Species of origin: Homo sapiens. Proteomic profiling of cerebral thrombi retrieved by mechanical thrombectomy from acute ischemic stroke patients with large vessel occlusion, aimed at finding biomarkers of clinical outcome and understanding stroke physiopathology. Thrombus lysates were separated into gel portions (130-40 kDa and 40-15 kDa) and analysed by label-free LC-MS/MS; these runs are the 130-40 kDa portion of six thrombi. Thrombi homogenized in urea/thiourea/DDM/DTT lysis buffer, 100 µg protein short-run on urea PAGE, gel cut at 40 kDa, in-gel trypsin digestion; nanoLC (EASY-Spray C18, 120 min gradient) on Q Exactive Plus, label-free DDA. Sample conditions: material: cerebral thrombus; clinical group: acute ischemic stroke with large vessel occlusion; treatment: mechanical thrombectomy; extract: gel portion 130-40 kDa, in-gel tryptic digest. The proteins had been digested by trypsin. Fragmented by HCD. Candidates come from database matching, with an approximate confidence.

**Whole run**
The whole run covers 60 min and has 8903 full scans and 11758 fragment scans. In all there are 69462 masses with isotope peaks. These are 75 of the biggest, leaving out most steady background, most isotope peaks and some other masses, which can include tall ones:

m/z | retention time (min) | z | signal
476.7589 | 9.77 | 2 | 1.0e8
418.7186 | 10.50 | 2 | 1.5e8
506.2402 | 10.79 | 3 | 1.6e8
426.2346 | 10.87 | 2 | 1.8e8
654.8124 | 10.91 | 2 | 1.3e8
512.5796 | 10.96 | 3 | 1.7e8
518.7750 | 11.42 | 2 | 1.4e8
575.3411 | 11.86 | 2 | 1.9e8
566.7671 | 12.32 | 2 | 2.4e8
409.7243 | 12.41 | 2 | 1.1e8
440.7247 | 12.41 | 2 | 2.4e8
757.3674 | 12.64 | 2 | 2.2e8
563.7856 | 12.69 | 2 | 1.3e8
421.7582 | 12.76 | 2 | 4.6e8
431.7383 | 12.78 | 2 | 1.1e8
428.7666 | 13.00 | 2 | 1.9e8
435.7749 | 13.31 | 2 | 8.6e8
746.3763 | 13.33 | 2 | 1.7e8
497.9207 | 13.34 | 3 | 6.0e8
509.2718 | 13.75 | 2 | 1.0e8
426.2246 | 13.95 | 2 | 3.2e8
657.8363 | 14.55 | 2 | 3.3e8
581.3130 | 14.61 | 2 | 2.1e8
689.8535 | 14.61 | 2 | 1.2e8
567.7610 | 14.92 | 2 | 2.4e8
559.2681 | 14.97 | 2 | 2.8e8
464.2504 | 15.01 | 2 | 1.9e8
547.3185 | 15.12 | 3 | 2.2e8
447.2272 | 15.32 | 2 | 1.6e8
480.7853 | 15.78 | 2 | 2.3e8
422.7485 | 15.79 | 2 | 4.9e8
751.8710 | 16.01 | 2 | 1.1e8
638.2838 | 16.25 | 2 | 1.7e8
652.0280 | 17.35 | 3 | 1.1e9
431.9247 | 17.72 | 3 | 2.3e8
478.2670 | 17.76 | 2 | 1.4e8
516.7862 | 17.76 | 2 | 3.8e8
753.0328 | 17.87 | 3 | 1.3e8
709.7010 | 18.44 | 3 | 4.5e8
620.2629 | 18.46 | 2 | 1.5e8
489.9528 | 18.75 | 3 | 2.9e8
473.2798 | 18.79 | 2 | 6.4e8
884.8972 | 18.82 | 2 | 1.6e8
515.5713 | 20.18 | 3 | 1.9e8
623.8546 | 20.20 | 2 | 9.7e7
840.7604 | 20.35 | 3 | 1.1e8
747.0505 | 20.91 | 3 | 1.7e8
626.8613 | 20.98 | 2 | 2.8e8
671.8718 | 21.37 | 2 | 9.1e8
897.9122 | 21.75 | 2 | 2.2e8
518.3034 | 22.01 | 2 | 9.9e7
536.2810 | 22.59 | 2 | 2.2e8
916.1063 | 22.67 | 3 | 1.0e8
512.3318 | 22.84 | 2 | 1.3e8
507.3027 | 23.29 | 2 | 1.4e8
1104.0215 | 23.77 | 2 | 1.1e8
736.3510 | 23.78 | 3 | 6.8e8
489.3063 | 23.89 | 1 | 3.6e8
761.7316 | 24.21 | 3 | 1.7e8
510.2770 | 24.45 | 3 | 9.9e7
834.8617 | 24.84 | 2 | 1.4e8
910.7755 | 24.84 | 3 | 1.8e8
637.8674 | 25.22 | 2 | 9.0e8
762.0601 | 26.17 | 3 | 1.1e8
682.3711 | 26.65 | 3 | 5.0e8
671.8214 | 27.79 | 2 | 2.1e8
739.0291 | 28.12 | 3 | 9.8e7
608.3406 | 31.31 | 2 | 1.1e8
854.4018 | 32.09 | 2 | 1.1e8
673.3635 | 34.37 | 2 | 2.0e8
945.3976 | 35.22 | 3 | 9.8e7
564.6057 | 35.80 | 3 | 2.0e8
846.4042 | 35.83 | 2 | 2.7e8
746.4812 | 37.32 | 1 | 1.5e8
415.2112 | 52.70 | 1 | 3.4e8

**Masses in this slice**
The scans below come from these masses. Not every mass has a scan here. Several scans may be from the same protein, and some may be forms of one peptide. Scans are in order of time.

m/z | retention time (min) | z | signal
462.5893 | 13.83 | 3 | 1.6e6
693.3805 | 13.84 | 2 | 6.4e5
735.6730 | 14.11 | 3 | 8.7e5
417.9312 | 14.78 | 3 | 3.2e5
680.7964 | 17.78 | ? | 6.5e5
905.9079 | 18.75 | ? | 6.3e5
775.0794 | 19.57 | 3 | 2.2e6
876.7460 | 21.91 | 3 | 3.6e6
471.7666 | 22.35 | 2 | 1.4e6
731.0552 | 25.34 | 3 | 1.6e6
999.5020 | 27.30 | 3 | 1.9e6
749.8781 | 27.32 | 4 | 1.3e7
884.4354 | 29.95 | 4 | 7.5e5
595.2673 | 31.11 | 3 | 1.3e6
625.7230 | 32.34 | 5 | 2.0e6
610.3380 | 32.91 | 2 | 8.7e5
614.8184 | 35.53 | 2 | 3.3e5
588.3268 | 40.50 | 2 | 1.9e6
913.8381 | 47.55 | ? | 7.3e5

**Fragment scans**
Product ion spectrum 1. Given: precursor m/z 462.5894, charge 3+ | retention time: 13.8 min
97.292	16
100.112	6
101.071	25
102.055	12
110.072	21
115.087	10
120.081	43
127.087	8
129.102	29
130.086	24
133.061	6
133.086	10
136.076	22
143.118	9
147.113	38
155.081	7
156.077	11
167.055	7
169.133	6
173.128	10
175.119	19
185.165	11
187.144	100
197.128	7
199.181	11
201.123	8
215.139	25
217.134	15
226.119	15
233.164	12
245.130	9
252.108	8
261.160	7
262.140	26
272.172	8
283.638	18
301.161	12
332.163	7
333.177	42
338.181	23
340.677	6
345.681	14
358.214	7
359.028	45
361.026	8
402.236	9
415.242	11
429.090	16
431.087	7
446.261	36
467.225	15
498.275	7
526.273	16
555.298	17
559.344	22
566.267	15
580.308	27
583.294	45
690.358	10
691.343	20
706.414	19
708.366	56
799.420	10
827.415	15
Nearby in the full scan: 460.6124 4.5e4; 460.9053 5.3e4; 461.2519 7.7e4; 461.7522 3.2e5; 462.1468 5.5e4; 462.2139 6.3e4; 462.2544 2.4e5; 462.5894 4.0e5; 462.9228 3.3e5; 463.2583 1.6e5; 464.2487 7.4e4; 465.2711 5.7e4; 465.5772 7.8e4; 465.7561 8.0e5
Peak identities: 147.11 y1, 262.14 y2, 333.18 y3, 446.26 y4, 559.34 y5, 706.41 y6, 402.24 y7^2, 301.16 b3, 526.27 b5, 583.29 b6, 340.68 b7^2, 827.42 b8, 129.10 y1-H2O, 130.09 y1-NH3, 566.27 b6-NH3, 283.64 b6-NH3^2, 332.16 b7-NH3^2, 498.28 a5, 555.30 a6, 799.42 a8, 358.21 int. PFL, 101.07 imm. Q, 120.08 imm. F
Sequences that fit:
1. GSRPQGPFLIADK, probability 99%

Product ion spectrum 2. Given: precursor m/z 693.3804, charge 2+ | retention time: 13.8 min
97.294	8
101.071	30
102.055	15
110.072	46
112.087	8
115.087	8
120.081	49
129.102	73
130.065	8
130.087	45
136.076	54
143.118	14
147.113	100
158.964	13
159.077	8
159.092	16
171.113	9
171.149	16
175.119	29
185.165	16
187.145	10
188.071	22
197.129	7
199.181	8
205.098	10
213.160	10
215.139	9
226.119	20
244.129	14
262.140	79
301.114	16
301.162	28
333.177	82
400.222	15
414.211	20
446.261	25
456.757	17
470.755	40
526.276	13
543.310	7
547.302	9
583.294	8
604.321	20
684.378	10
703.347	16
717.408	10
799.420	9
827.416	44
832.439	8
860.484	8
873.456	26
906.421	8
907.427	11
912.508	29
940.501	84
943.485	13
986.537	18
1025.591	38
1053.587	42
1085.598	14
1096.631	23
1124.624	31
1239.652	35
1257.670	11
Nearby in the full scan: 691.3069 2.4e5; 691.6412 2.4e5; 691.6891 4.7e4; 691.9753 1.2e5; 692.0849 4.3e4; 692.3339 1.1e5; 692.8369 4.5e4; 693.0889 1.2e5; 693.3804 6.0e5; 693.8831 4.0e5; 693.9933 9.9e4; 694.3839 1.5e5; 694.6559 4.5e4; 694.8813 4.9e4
Same neutral mass as scan 1, at another charge and at about the same time. Recurring here: scan 1's b3, b5, b6, b8, y1, y2, y3 and y4.
Peak identities: 147.11 y1, 262.14 y2, 333.18 y3, 446.26 y4, 860.48 y8, 1085.60 y10, 543.31 y10^2, 301.16 b3, 526.28 b5, 583.29 b6, 827.42 b8, 414.21 b8^2, 940.50 b9, 470.76 b9^2, 1053.59 b10, 1124.62 b11, 1239.65 b12, 129.10 y1-H2O, 130.09 y1-NH3, 244.13 y2-H2O, 799.42 a8, 912.51 a9, 1025.59 a10, 1096.63 a11, 684.38 precursor-H2O^2, 226.12 int. PQ, 101.07 imm. Q, 112.09 imm. R-NH3, 120.08 imm. F
Sequences that fit:
1. GSRPQGPFLIADK, probability 99%

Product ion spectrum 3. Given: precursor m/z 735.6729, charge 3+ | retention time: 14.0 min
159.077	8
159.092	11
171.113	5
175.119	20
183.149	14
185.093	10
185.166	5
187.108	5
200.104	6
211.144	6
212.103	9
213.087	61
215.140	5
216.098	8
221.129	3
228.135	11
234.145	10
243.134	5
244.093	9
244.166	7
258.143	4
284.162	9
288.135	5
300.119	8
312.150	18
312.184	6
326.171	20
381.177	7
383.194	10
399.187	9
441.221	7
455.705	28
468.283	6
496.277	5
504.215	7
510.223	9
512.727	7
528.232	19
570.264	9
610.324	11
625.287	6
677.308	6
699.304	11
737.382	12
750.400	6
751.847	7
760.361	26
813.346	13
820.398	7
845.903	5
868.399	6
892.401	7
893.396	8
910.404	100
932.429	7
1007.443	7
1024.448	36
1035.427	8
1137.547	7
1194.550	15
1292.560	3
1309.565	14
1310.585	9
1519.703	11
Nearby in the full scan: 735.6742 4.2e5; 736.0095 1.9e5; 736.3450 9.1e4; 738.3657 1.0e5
Peak identities: 175.12 y1, 441.22 y3, 570.26 y4, 699.30 y5, 813.35 y6, 910.40 y7, 455.71 y7^2, 1024.45 y8, 512.73 y8^2, 1194.55 y10, 1519.70 y13, 760.36 y13^2, 868.40 y15^2, 159.08 b2, 504.22 y8-NH3^2, 1292.56 y11-NH3, 751.85 y13-NH3^2, 1007.44 b19-NH3^2, 228.14 a3, 171.11 int. GL, 183.15 int. PI-CO, 185.09 int. SP, 187.11 int. VS, 211.14 int. PI, 212.10 int. NP, 213.09 int. PD, 216.10 int. NE-CO, 244.09 int. NE, 300.12 int. SPD, 326.17 int. PID, 383.19 int. PIDG, 399.19 int. SPDV, 496.28 int. PIDGL, 528.23 int. PDVSE, 610.32 int. PIDGLN, 625.29 int. PDVSEP
Sequences that fit:
1. ASPDVSEPIDGLNPNEEEHR, probability 99%

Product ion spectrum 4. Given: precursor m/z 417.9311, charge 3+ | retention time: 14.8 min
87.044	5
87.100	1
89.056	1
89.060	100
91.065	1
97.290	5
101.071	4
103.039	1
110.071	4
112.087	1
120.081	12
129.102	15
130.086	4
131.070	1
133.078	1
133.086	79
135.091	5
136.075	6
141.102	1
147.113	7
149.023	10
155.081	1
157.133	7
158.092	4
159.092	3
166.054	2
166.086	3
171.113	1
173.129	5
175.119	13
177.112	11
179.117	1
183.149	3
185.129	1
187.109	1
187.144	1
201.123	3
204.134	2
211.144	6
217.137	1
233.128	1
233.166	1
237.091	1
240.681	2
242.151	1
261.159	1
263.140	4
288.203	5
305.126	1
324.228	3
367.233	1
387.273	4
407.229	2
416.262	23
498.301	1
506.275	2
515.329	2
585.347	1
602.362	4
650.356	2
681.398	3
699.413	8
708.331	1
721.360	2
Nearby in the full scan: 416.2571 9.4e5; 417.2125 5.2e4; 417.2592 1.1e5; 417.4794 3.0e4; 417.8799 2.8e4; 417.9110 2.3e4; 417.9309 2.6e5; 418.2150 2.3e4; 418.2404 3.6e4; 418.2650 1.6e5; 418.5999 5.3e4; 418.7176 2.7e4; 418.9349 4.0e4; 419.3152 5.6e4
Peak identities: 175.12 y1, 387.27 y3, 515.33 y4, 602.36 y5, 699.41 y6, 158.09 y1-NH3, 498.30 y4-NH3, 681.40 y6-H2O, 101.07 imm. Q, 112.09 imm. R-NH3
Sequences that fit:
1. TKPLLPSQLVR, probability 90%

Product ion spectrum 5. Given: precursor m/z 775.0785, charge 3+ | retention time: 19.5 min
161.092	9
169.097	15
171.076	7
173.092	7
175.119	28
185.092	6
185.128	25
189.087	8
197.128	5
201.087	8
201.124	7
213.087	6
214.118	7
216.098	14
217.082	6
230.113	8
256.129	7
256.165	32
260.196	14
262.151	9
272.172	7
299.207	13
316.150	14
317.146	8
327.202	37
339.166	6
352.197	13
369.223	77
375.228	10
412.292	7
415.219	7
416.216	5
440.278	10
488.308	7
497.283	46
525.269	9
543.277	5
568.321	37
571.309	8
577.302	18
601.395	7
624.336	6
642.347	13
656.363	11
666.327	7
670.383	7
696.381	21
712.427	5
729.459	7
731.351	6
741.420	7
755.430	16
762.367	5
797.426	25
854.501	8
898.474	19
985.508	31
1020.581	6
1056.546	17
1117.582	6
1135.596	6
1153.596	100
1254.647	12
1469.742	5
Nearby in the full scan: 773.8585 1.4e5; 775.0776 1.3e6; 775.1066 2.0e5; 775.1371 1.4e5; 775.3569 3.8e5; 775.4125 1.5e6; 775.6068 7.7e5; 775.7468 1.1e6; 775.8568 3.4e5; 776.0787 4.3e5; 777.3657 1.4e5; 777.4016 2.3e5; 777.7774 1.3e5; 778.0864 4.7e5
Peak identities: 175.12 y1, 272.17 y2, 369.22 y3, 497.28 y5, 568.32 y6, 696.38 y7, 797.43 y8, 898.47 y9, 985.51 y10, 1056.55 y11, 1153.60 y12, 577.30 y12^2, 1254.65 y13, 1469.74 y15, 185.13 b2, 256.17 b3, 327.20 b4, 656.36 b7, 755.43 b8, 854.50 b9, 352.20 y3-NH3, 1135.60 y12-H2O, 299.21 a4, 161.09 int. ST-CO, 169.10 int. PA, 171.08 int. ST-H2O, 189.09 int. ST, 201.12 int. IS, 214.12 int. AAA, 216.10 int. SQ, 217.08 int. SE, 230.11 int. QT, 256.13 int. PAS, 316.15 int. SEV, 317.15 int. SQT, 415.22 int. SEVV, 416.22 int. VSQT
Sequences that fit:
1. LAAAISEVVSQTPASTTQAGAPPR, probability 99%

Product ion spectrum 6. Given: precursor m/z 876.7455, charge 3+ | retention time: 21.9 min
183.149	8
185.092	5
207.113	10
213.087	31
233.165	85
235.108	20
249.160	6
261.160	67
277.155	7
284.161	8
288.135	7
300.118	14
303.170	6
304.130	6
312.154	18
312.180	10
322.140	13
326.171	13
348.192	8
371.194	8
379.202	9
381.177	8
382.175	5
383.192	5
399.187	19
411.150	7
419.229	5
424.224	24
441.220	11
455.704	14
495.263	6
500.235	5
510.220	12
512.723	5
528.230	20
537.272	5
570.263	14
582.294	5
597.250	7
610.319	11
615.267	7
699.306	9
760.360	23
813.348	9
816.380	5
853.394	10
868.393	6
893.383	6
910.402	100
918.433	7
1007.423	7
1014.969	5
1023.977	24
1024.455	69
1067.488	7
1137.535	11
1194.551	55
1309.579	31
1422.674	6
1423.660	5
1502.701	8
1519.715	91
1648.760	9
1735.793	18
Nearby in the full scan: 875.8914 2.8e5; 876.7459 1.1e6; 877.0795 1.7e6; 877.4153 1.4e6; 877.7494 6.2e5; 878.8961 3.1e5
Relative to scan 3, this peptide measures about 423.22 Da heavier. The peaks in common include scan 3's y7, y7^2, y8, y8^2, y10, y13, y13^2 and y15^2. Shifted by that mass: that scan's b2 to 582.29 (b5 here).
Peak identities: 312.18 y2, 441.22 y3, 570.26 y4, 699.31 y5, 813.35 y6, 910.40 y7, 455.70 y7^2, 1024.46 y8, 512.72 y8^2, 1137.54 y9, 1194.55 y10, 1309.58 y11, 1422.67 y12, 1519.72 y13, 760.36 y13^2, 1648.76 y14, 1735.79 y15, 868.39 y15^2, 1023.98 y18^2, 1067.49 y19^2, 261.16 b2, 424.22 b3, 495.26 b4, 582.29 b5, 893.38 y7-NH3, 1007.42 y8-NH3, 1502.70 y13-NH3, 1014.97 y18-H2O^2, 233.17 a2, 185.09 int. SP, 207.11 int. YA-CO, 213.09 int. PD, 235.11 int. YA, 249.16 int. LY-CO, 277.16 int. LY, 300.12 int. SPD, 304.13 int. YAS-H2O, 312.15 int. PDV, 322.14 int. YAS, 326.17 int. PID, 348.19 int. LYA, 383.19 int. PIDG, 399.19 int. SPDV, 528.23 int. PDVSE, 610.32 int. PIDGLN
Sequences that fit:
1. FLYASPDVSEPIDGLNPNEEEHR, probability 99%

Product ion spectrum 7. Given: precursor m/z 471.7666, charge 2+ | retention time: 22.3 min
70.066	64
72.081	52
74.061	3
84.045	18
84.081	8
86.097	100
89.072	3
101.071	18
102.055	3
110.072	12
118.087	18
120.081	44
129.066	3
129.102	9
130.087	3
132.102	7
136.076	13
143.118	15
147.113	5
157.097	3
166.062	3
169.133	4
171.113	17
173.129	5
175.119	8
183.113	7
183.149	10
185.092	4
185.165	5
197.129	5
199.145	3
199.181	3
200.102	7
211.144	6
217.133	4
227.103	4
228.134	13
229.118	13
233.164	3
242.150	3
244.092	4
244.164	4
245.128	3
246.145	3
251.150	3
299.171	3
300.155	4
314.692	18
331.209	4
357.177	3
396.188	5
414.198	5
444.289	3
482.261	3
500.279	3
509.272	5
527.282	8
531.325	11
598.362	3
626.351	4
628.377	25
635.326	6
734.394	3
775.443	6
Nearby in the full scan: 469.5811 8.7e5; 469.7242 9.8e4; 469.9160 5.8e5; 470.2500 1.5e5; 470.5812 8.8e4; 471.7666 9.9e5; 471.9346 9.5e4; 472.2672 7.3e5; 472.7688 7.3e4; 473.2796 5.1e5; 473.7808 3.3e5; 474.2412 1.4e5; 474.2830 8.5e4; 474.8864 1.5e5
Peak identities: 118.09 y1, 246.15 y2, 171.11 b2, 527.28 b6, 626.35 b7, 228.13 y2-H2O, 229.12 y2-NH3, 299.17 y3-H2O, 300.16 y3-NH3, 509.27 b6-H2O, 143.12 a2, 242.15 int. LGA, 244.09 int. GAD, 357.18 int. LGAD, 414.20 int. DVAQ, 72.08 imm. V, 84.05 imm. Q-NH3, 86.10 imm. L/I, 101.07 imm. Q
Sequences that fit:
1. LGLGADVAQV, probability 85%

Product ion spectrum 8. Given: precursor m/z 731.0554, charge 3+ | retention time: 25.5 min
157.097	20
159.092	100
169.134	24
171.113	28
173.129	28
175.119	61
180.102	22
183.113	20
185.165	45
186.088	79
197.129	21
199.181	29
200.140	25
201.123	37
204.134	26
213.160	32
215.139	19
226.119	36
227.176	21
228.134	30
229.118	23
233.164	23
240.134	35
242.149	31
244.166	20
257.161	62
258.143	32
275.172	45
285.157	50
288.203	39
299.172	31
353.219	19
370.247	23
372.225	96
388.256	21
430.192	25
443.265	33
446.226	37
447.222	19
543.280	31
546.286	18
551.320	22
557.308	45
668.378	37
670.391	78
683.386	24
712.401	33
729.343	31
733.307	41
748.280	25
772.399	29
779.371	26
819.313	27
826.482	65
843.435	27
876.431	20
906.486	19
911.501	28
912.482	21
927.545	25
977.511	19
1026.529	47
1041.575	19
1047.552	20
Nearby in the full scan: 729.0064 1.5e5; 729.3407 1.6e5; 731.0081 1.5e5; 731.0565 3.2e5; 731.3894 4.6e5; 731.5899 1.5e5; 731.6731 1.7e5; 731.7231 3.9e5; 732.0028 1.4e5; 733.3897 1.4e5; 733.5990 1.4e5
Peak identities: 275.17 y2, 372.23 y3, 443.27 y4, 557.31 y5, 670.39 y6, 826.48 y8, 1041.58 y10, 186.09 b3, 285.16 b4, 257.16 y2-H2O, 258.14 y2-NH3, 228.13 int. GAV, 299.17 int. INA
Sequences that fit:
1. GGAVLGSLQFGYNTGVINAPQK, probability 90%

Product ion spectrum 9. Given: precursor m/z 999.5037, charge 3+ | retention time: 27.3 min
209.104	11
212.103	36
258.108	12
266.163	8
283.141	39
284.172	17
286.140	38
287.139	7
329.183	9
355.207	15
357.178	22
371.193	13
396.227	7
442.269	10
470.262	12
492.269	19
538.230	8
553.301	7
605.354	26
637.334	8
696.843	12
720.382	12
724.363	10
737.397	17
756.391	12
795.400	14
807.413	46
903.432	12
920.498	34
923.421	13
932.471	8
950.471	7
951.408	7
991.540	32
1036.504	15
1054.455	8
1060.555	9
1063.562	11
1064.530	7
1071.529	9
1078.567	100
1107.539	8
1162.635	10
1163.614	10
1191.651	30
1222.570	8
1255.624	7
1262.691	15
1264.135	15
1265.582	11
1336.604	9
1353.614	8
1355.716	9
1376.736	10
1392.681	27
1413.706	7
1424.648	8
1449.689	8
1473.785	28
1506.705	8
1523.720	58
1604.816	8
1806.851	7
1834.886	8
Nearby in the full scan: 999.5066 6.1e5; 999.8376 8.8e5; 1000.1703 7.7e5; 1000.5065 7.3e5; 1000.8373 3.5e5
Peak identities: 284.17 y2, 355.21 y3, 492.27 y4, 605.35 y5, 720.38 y6, 807.41 y7, 920.50 y8, 991.54 y9, 1078.57 y10, 1191.65 y11, 1262.69 y12, 1376.74 y13, 1473.79 y14, 737.40 y14^2, 1604.82 y15, 1834.89 y17, 1071.53 y20^2, 1264.14 y24^2, 1413.71 y27^2, 286.14 b3, 357.18 b4, 470.26 b5, 756.39 b8, 1063.56 b11, 1162.64 b12, 1392.68 b14, 696.84 b14^2, 1523.72 b15, 903.43 b18^2, 266.16 y2-H2O, 1060.56 y10-H2O, 1255.62 y24-NH3^2, 553.30 b6-H2O, 1506.71 b15-NH3, 329.18 a4, 442.27 a5, 209.10 int. AH, 212.10 int. PN, 258.11 int. ADA, 283.14 int. PNA, 371.19 int. ADAL, 396.23 int. PNAL
Sequences that fit:
1. VADALTNAVAHVDDMPNALSALSDLHAHK, probability 99%

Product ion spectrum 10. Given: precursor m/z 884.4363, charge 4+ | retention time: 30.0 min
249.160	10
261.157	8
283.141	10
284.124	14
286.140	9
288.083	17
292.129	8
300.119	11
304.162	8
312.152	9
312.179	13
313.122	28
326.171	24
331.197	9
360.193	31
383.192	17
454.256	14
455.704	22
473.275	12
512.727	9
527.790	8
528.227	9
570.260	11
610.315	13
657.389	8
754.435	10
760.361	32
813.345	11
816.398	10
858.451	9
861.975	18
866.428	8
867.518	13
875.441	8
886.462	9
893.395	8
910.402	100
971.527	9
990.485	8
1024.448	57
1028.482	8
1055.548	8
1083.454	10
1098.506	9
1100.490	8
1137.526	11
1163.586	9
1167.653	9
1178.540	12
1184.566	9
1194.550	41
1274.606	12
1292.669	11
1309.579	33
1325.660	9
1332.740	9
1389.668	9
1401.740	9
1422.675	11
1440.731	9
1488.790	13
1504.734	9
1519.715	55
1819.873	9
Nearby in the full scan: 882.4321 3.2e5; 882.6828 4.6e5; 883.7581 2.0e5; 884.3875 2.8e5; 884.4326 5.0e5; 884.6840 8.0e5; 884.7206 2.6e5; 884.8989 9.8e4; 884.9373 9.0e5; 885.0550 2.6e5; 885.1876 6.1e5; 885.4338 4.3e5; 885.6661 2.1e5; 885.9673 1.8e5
Against scan 6, this peptide measures about 906.50 Da heavier. Shared peaks include that scan's y8, y8^2, y9, y10, y11, y12, y13 and y13^2. Shifted by that mass: scan 6's b2 to 1167.65 (b10 here), b5 to 1488.79 (b13 here).
Peak identities: 312.18 y2, 570.26 y4, 813.35 y6, 910.40 y7, 455.70 y7^2, 1024.45 y8, 512.73 y8^2, 1137.53 y9, 1194.55 y10, 1309.58 y11, 1422.68 y12, 1519.72 y13, 760.36 y13^2, 360.19 b3, 473.28 b4, 454.26 b8^2, 527.79 b9^2, 1167.65 b10, 1488.79 b13, 286.14 int. IDG, 300.12 int. SPD, 326.17 int. PID, 383.19 int. PIDG, 528.23 int. PDVSE, 610.32 int. PIDGLN
Sequences that fit:
1. PVYISLPHFLYASPDVSEPIDGLNPNEEEHR, probability 99%

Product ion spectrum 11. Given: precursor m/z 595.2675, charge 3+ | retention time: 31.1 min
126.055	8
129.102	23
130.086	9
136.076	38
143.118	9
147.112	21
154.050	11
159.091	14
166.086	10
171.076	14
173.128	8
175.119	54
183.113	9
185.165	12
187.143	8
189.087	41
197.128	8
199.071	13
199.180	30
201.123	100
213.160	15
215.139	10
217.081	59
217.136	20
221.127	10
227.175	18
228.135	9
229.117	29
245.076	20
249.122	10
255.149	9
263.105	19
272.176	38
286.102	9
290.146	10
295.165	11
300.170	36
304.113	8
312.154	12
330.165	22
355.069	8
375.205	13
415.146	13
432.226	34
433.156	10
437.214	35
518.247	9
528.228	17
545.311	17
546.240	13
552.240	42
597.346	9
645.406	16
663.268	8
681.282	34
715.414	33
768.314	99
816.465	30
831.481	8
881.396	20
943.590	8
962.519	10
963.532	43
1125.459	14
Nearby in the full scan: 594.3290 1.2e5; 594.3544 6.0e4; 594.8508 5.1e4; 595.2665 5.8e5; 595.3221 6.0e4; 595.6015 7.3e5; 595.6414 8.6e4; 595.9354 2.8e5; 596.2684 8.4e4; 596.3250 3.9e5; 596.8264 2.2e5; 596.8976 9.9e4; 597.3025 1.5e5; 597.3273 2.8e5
Peak identities: 175.12 y1, 290.15 y2, 437.21 y3, 552.24 y4, 681.28 y5, 768.31 y6, 881.40 y7, 1125.46 y9, 217.08 b2, 304.11 b3, 433.16 b4, 546.24 b5, 663.27 y5-H2O, 199.07 b2-H2O, 286.10 b3-H2O, 415.15 b4-H2O, 528.23 b5-H2O, 189.09 a2, 518.25 a5, 312.15 int. SEL-H2O, 330.17 int. SEL
Sequences that fit:
1. SESELIDELSEDFDR, probability 99%

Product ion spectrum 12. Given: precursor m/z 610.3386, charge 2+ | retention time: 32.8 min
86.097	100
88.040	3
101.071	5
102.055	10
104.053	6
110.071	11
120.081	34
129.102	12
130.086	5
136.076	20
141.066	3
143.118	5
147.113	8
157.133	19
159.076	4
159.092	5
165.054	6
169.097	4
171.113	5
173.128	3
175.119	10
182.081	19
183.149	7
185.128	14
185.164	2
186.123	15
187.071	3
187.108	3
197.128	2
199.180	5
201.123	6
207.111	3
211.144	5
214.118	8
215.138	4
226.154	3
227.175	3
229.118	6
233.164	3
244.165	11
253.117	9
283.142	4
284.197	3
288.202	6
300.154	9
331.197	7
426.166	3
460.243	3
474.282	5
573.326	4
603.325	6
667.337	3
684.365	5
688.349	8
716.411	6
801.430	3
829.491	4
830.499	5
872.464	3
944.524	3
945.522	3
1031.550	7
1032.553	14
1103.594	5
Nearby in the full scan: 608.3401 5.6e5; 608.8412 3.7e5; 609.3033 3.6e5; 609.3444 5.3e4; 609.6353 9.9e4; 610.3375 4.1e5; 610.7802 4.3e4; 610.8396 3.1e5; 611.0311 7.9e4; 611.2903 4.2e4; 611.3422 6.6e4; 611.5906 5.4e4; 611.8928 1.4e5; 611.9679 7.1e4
Peak identities: 182.08 y1, 253.12 y2, 214.12 b2, 684.37 b7, 283.14 b3-H2O, 667.34 b7-NH3, 186.12 a2, 284.20 int. VLA, 86.10 imm. L/I, 136.08 imm. Y
Sequences that fit:
1. NVSLGNVLAVAY, probability 65%

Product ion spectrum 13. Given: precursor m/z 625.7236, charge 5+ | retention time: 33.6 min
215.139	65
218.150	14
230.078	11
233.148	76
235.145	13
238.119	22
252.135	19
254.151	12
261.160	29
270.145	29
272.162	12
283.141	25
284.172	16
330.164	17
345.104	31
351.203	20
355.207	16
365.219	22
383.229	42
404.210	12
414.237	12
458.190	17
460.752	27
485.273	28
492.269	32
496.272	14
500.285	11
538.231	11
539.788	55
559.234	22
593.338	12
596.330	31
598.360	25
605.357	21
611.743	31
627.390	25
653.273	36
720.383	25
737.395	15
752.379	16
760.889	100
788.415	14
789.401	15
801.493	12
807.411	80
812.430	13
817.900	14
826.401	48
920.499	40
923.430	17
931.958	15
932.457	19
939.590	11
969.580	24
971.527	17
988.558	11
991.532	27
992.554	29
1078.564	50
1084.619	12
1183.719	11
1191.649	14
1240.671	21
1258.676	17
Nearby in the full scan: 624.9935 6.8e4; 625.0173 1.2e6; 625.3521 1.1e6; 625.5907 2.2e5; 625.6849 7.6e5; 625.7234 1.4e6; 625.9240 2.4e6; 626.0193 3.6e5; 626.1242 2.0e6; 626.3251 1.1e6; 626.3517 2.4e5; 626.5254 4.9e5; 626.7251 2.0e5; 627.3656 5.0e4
Relative to scan 9, the neutral mass is about 128.09 Da heavier. Recurring here: that scan's y4, y5, y6, y7, y8, y9, y10 and y14^2. Moved by the same mass, divided by the ion's charge: scan 9's b3 to 414.24 (b4 here), b4 to 485.27 (b5 here), b5 to 598.36 (b6 here), b11 to 1191.65 (b12 here), b14^2 to 760.89 (b15^2 here).
Peak identities: 284.17 y2, 355.21 y3, 492.27 y4, 605.36 y5, 720.38 y6, 807.41 y7, 404.21 y7^2, 920.50 y8, 460.75 y8^2, 991.53 y9, 496.27 y9^2, 1078.56 y10, 539.79 y10^2, 737.40 y14^2, 414.24 b4, 485.27 b5, 598.36 b6, 1191.65 b12, 596.33 b12^2, 760.89 b15^2, 826.40 b16^2, 931.96 b18^2, 789.40 y7-H2O, 752.38 b15-NH3^2, 817.90 b16-NH3^2, 215.14 int. LT, 254.15 int. ALS-H2O, 272.16 int. ALS, 283.14 int. PNA, 932.46 b18^2 13C
Sequences that fit:
1. KVADALTNAVAHVDDMPNALSALSDLHAHK, probability 99%

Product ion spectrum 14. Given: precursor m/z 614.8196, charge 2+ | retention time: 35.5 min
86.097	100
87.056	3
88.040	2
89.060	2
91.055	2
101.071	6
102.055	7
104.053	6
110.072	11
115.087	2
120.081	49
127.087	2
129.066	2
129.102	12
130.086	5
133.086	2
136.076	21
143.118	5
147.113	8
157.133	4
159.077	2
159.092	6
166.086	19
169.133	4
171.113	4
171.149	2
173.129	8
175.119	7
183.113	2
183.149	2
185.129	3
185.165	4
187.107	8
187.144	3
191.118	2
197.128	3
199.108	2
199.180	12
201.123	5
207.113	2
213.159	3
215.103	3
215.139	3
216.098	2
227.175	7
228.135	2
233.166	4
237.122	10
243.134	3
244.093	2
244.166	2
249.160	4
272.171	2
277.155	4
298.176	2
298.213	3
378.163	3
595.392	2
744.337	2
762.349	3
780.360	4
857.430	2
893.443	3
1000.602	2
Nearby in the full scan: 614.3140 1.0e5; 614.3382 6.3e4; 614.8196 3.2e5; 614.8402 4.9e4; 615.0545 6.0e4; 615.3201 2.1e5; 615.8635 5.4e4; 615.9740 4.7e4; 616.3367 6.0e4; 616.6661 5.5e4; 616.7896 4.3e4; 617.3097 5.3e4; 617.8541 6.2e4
Peak identities: 166.09 y1, 237.12 y2, 199.11 b2, 298.18 b3, 780.36 b7, 893.44 b8, 762.35 b7-H2O, 171.11 a2, 169.13 int. PV-CO, 185.17 int. LV-CO, 197.13 int. PV, 213.16 int. LV, 249.16 int. YL-CO, 277.16 int. YL, 86.10 imm. L/I, 104.05 imm. M, 120.08 imm. F, 136.08 imm. Y
Sequences that fit:
1. TPVMSTYLVAF, probability 70%

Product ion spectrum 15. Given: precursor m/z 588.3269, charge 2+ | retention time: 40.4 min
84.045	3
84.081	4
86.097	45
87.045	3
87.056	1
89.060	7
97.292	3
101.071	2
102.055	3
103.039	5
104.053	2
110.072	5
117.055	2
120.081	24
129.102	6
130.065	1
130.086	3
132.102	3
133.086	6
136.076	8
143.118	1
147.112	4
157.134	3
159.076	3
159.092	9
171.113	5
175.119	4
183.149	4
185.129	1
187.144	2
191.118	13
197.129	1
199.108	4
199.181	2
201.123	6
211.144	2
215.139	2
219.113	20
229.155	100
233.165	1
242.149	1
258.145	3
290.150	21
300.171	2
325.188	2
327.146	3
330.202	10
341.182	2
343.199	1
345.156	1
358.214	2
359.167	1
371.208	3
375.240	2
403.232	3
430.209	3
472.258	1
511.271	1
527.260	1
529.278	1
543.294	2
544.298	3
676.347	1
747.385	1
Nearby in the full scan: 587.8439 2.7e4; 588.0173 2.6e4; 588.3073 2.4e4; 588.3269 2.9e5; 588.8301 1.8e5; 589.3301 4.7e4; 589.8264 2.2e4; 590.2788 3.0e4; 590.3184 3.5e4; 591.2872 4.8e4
Peak identities: 132.10 y1, 229.16 y2, 330.20 y3, 219.11 b2, 290.15 b3, 403.23 b4, 676.35 b6, 747.39 b7, 211.14 y2-H2O, 191.12 a2, 375.24 a4, 143.12 int. AV-CO, 157.13 int. AL-CO, 159.08 int. SA, 171.11 int. AV, 185.13 int. AL, 199.11 int. TP, 201.12 int. VT, 258.15 int. SAV, 300.17 int. LW, 327.15 int. WSA-H2O, 345.16 int. WSA, 371.21 int. ALW, 86.10 imm. L/I, 120.08 imm. F, 159.09 imm. W
Sequences that fit:
1. AFALWSAVTPL, probability 99%

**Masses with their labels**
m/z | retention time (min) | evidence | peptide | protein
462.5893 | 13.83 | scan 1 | GSRPQGPFLIADK | MMP9
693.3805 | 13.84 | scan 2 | GSRPQGPFLIADK | MMP9
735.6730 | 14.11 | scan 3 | ASPDVSEPIDGLNPNEEEHR | CD36
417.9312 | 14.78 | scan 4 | TKPLLPSQLVR | IDE
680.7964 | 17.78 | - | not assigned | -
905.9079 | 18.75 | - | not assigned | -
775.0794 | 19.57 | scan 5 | LAAAISEVVSQTPASTTQAGAPPR | CAST
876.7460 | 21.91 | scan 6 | FLYASPDVSEPIDGLNPNEEEHR | CD36
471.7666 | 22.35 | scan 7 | LGLGADVAQV | MMP9
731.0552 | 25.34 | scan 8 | GGAVLGSLQFGYNTGVINAPQK | SLC2A1
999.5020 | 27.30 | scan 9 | VADALTNAVAHVDDMPNALSALSDLHAHK | HBA1 (or a close relative)
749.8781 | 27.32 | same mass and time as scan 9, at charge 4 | VADALTNAVAHVDDMPNALSALSDLHAHK | HBA1 (or a close relative)
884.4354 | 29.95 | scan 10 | PVYISLPHFLYASPDVSEPIDGLNPNEEEHR | CD36
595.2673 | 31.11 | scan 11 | SESELIDELSEDFDR | CAST
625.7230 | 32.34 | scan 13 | KVADALTNAVAHVDDMPNALSALSDLHAHK | HBA1 (or a close relative)
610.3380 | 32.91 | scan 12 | NVSLGNVLAVAY (uncertain) | DPP3, if the peptide is right
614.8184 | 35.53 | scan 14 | TPVMSTYLVAF (uncertain) | NPEPPS, if the peptide is right
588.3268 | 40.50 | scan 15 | AFALWSAVTPL | MMP9
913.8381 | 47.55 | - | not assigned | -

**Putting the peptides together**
- Scans 1, 2, 7 and 15: 3 peptides of Matrix metalloproteinase-9 (MMP9, P14780). These scans cover residues 144-154, 547-559 and 604-613 of its 707 residues.
- Scans 3, 6 and 10: 3 peptides of Platelet glycoprotein 4 (CD36, P16671). These scans cover residues 338-368 of its 472 residues.
- Scans 5 and 11: 2 peptides of Calpastatin (CAST, P20810). These scans cover residues 364-378 and 535-558 of its 708 residues.
- Scans 9 and 13: 2 peptides of Hemoglobin subunit alpha (HBA1, P69905). These scans cover residues 62-91 of its 142 residues.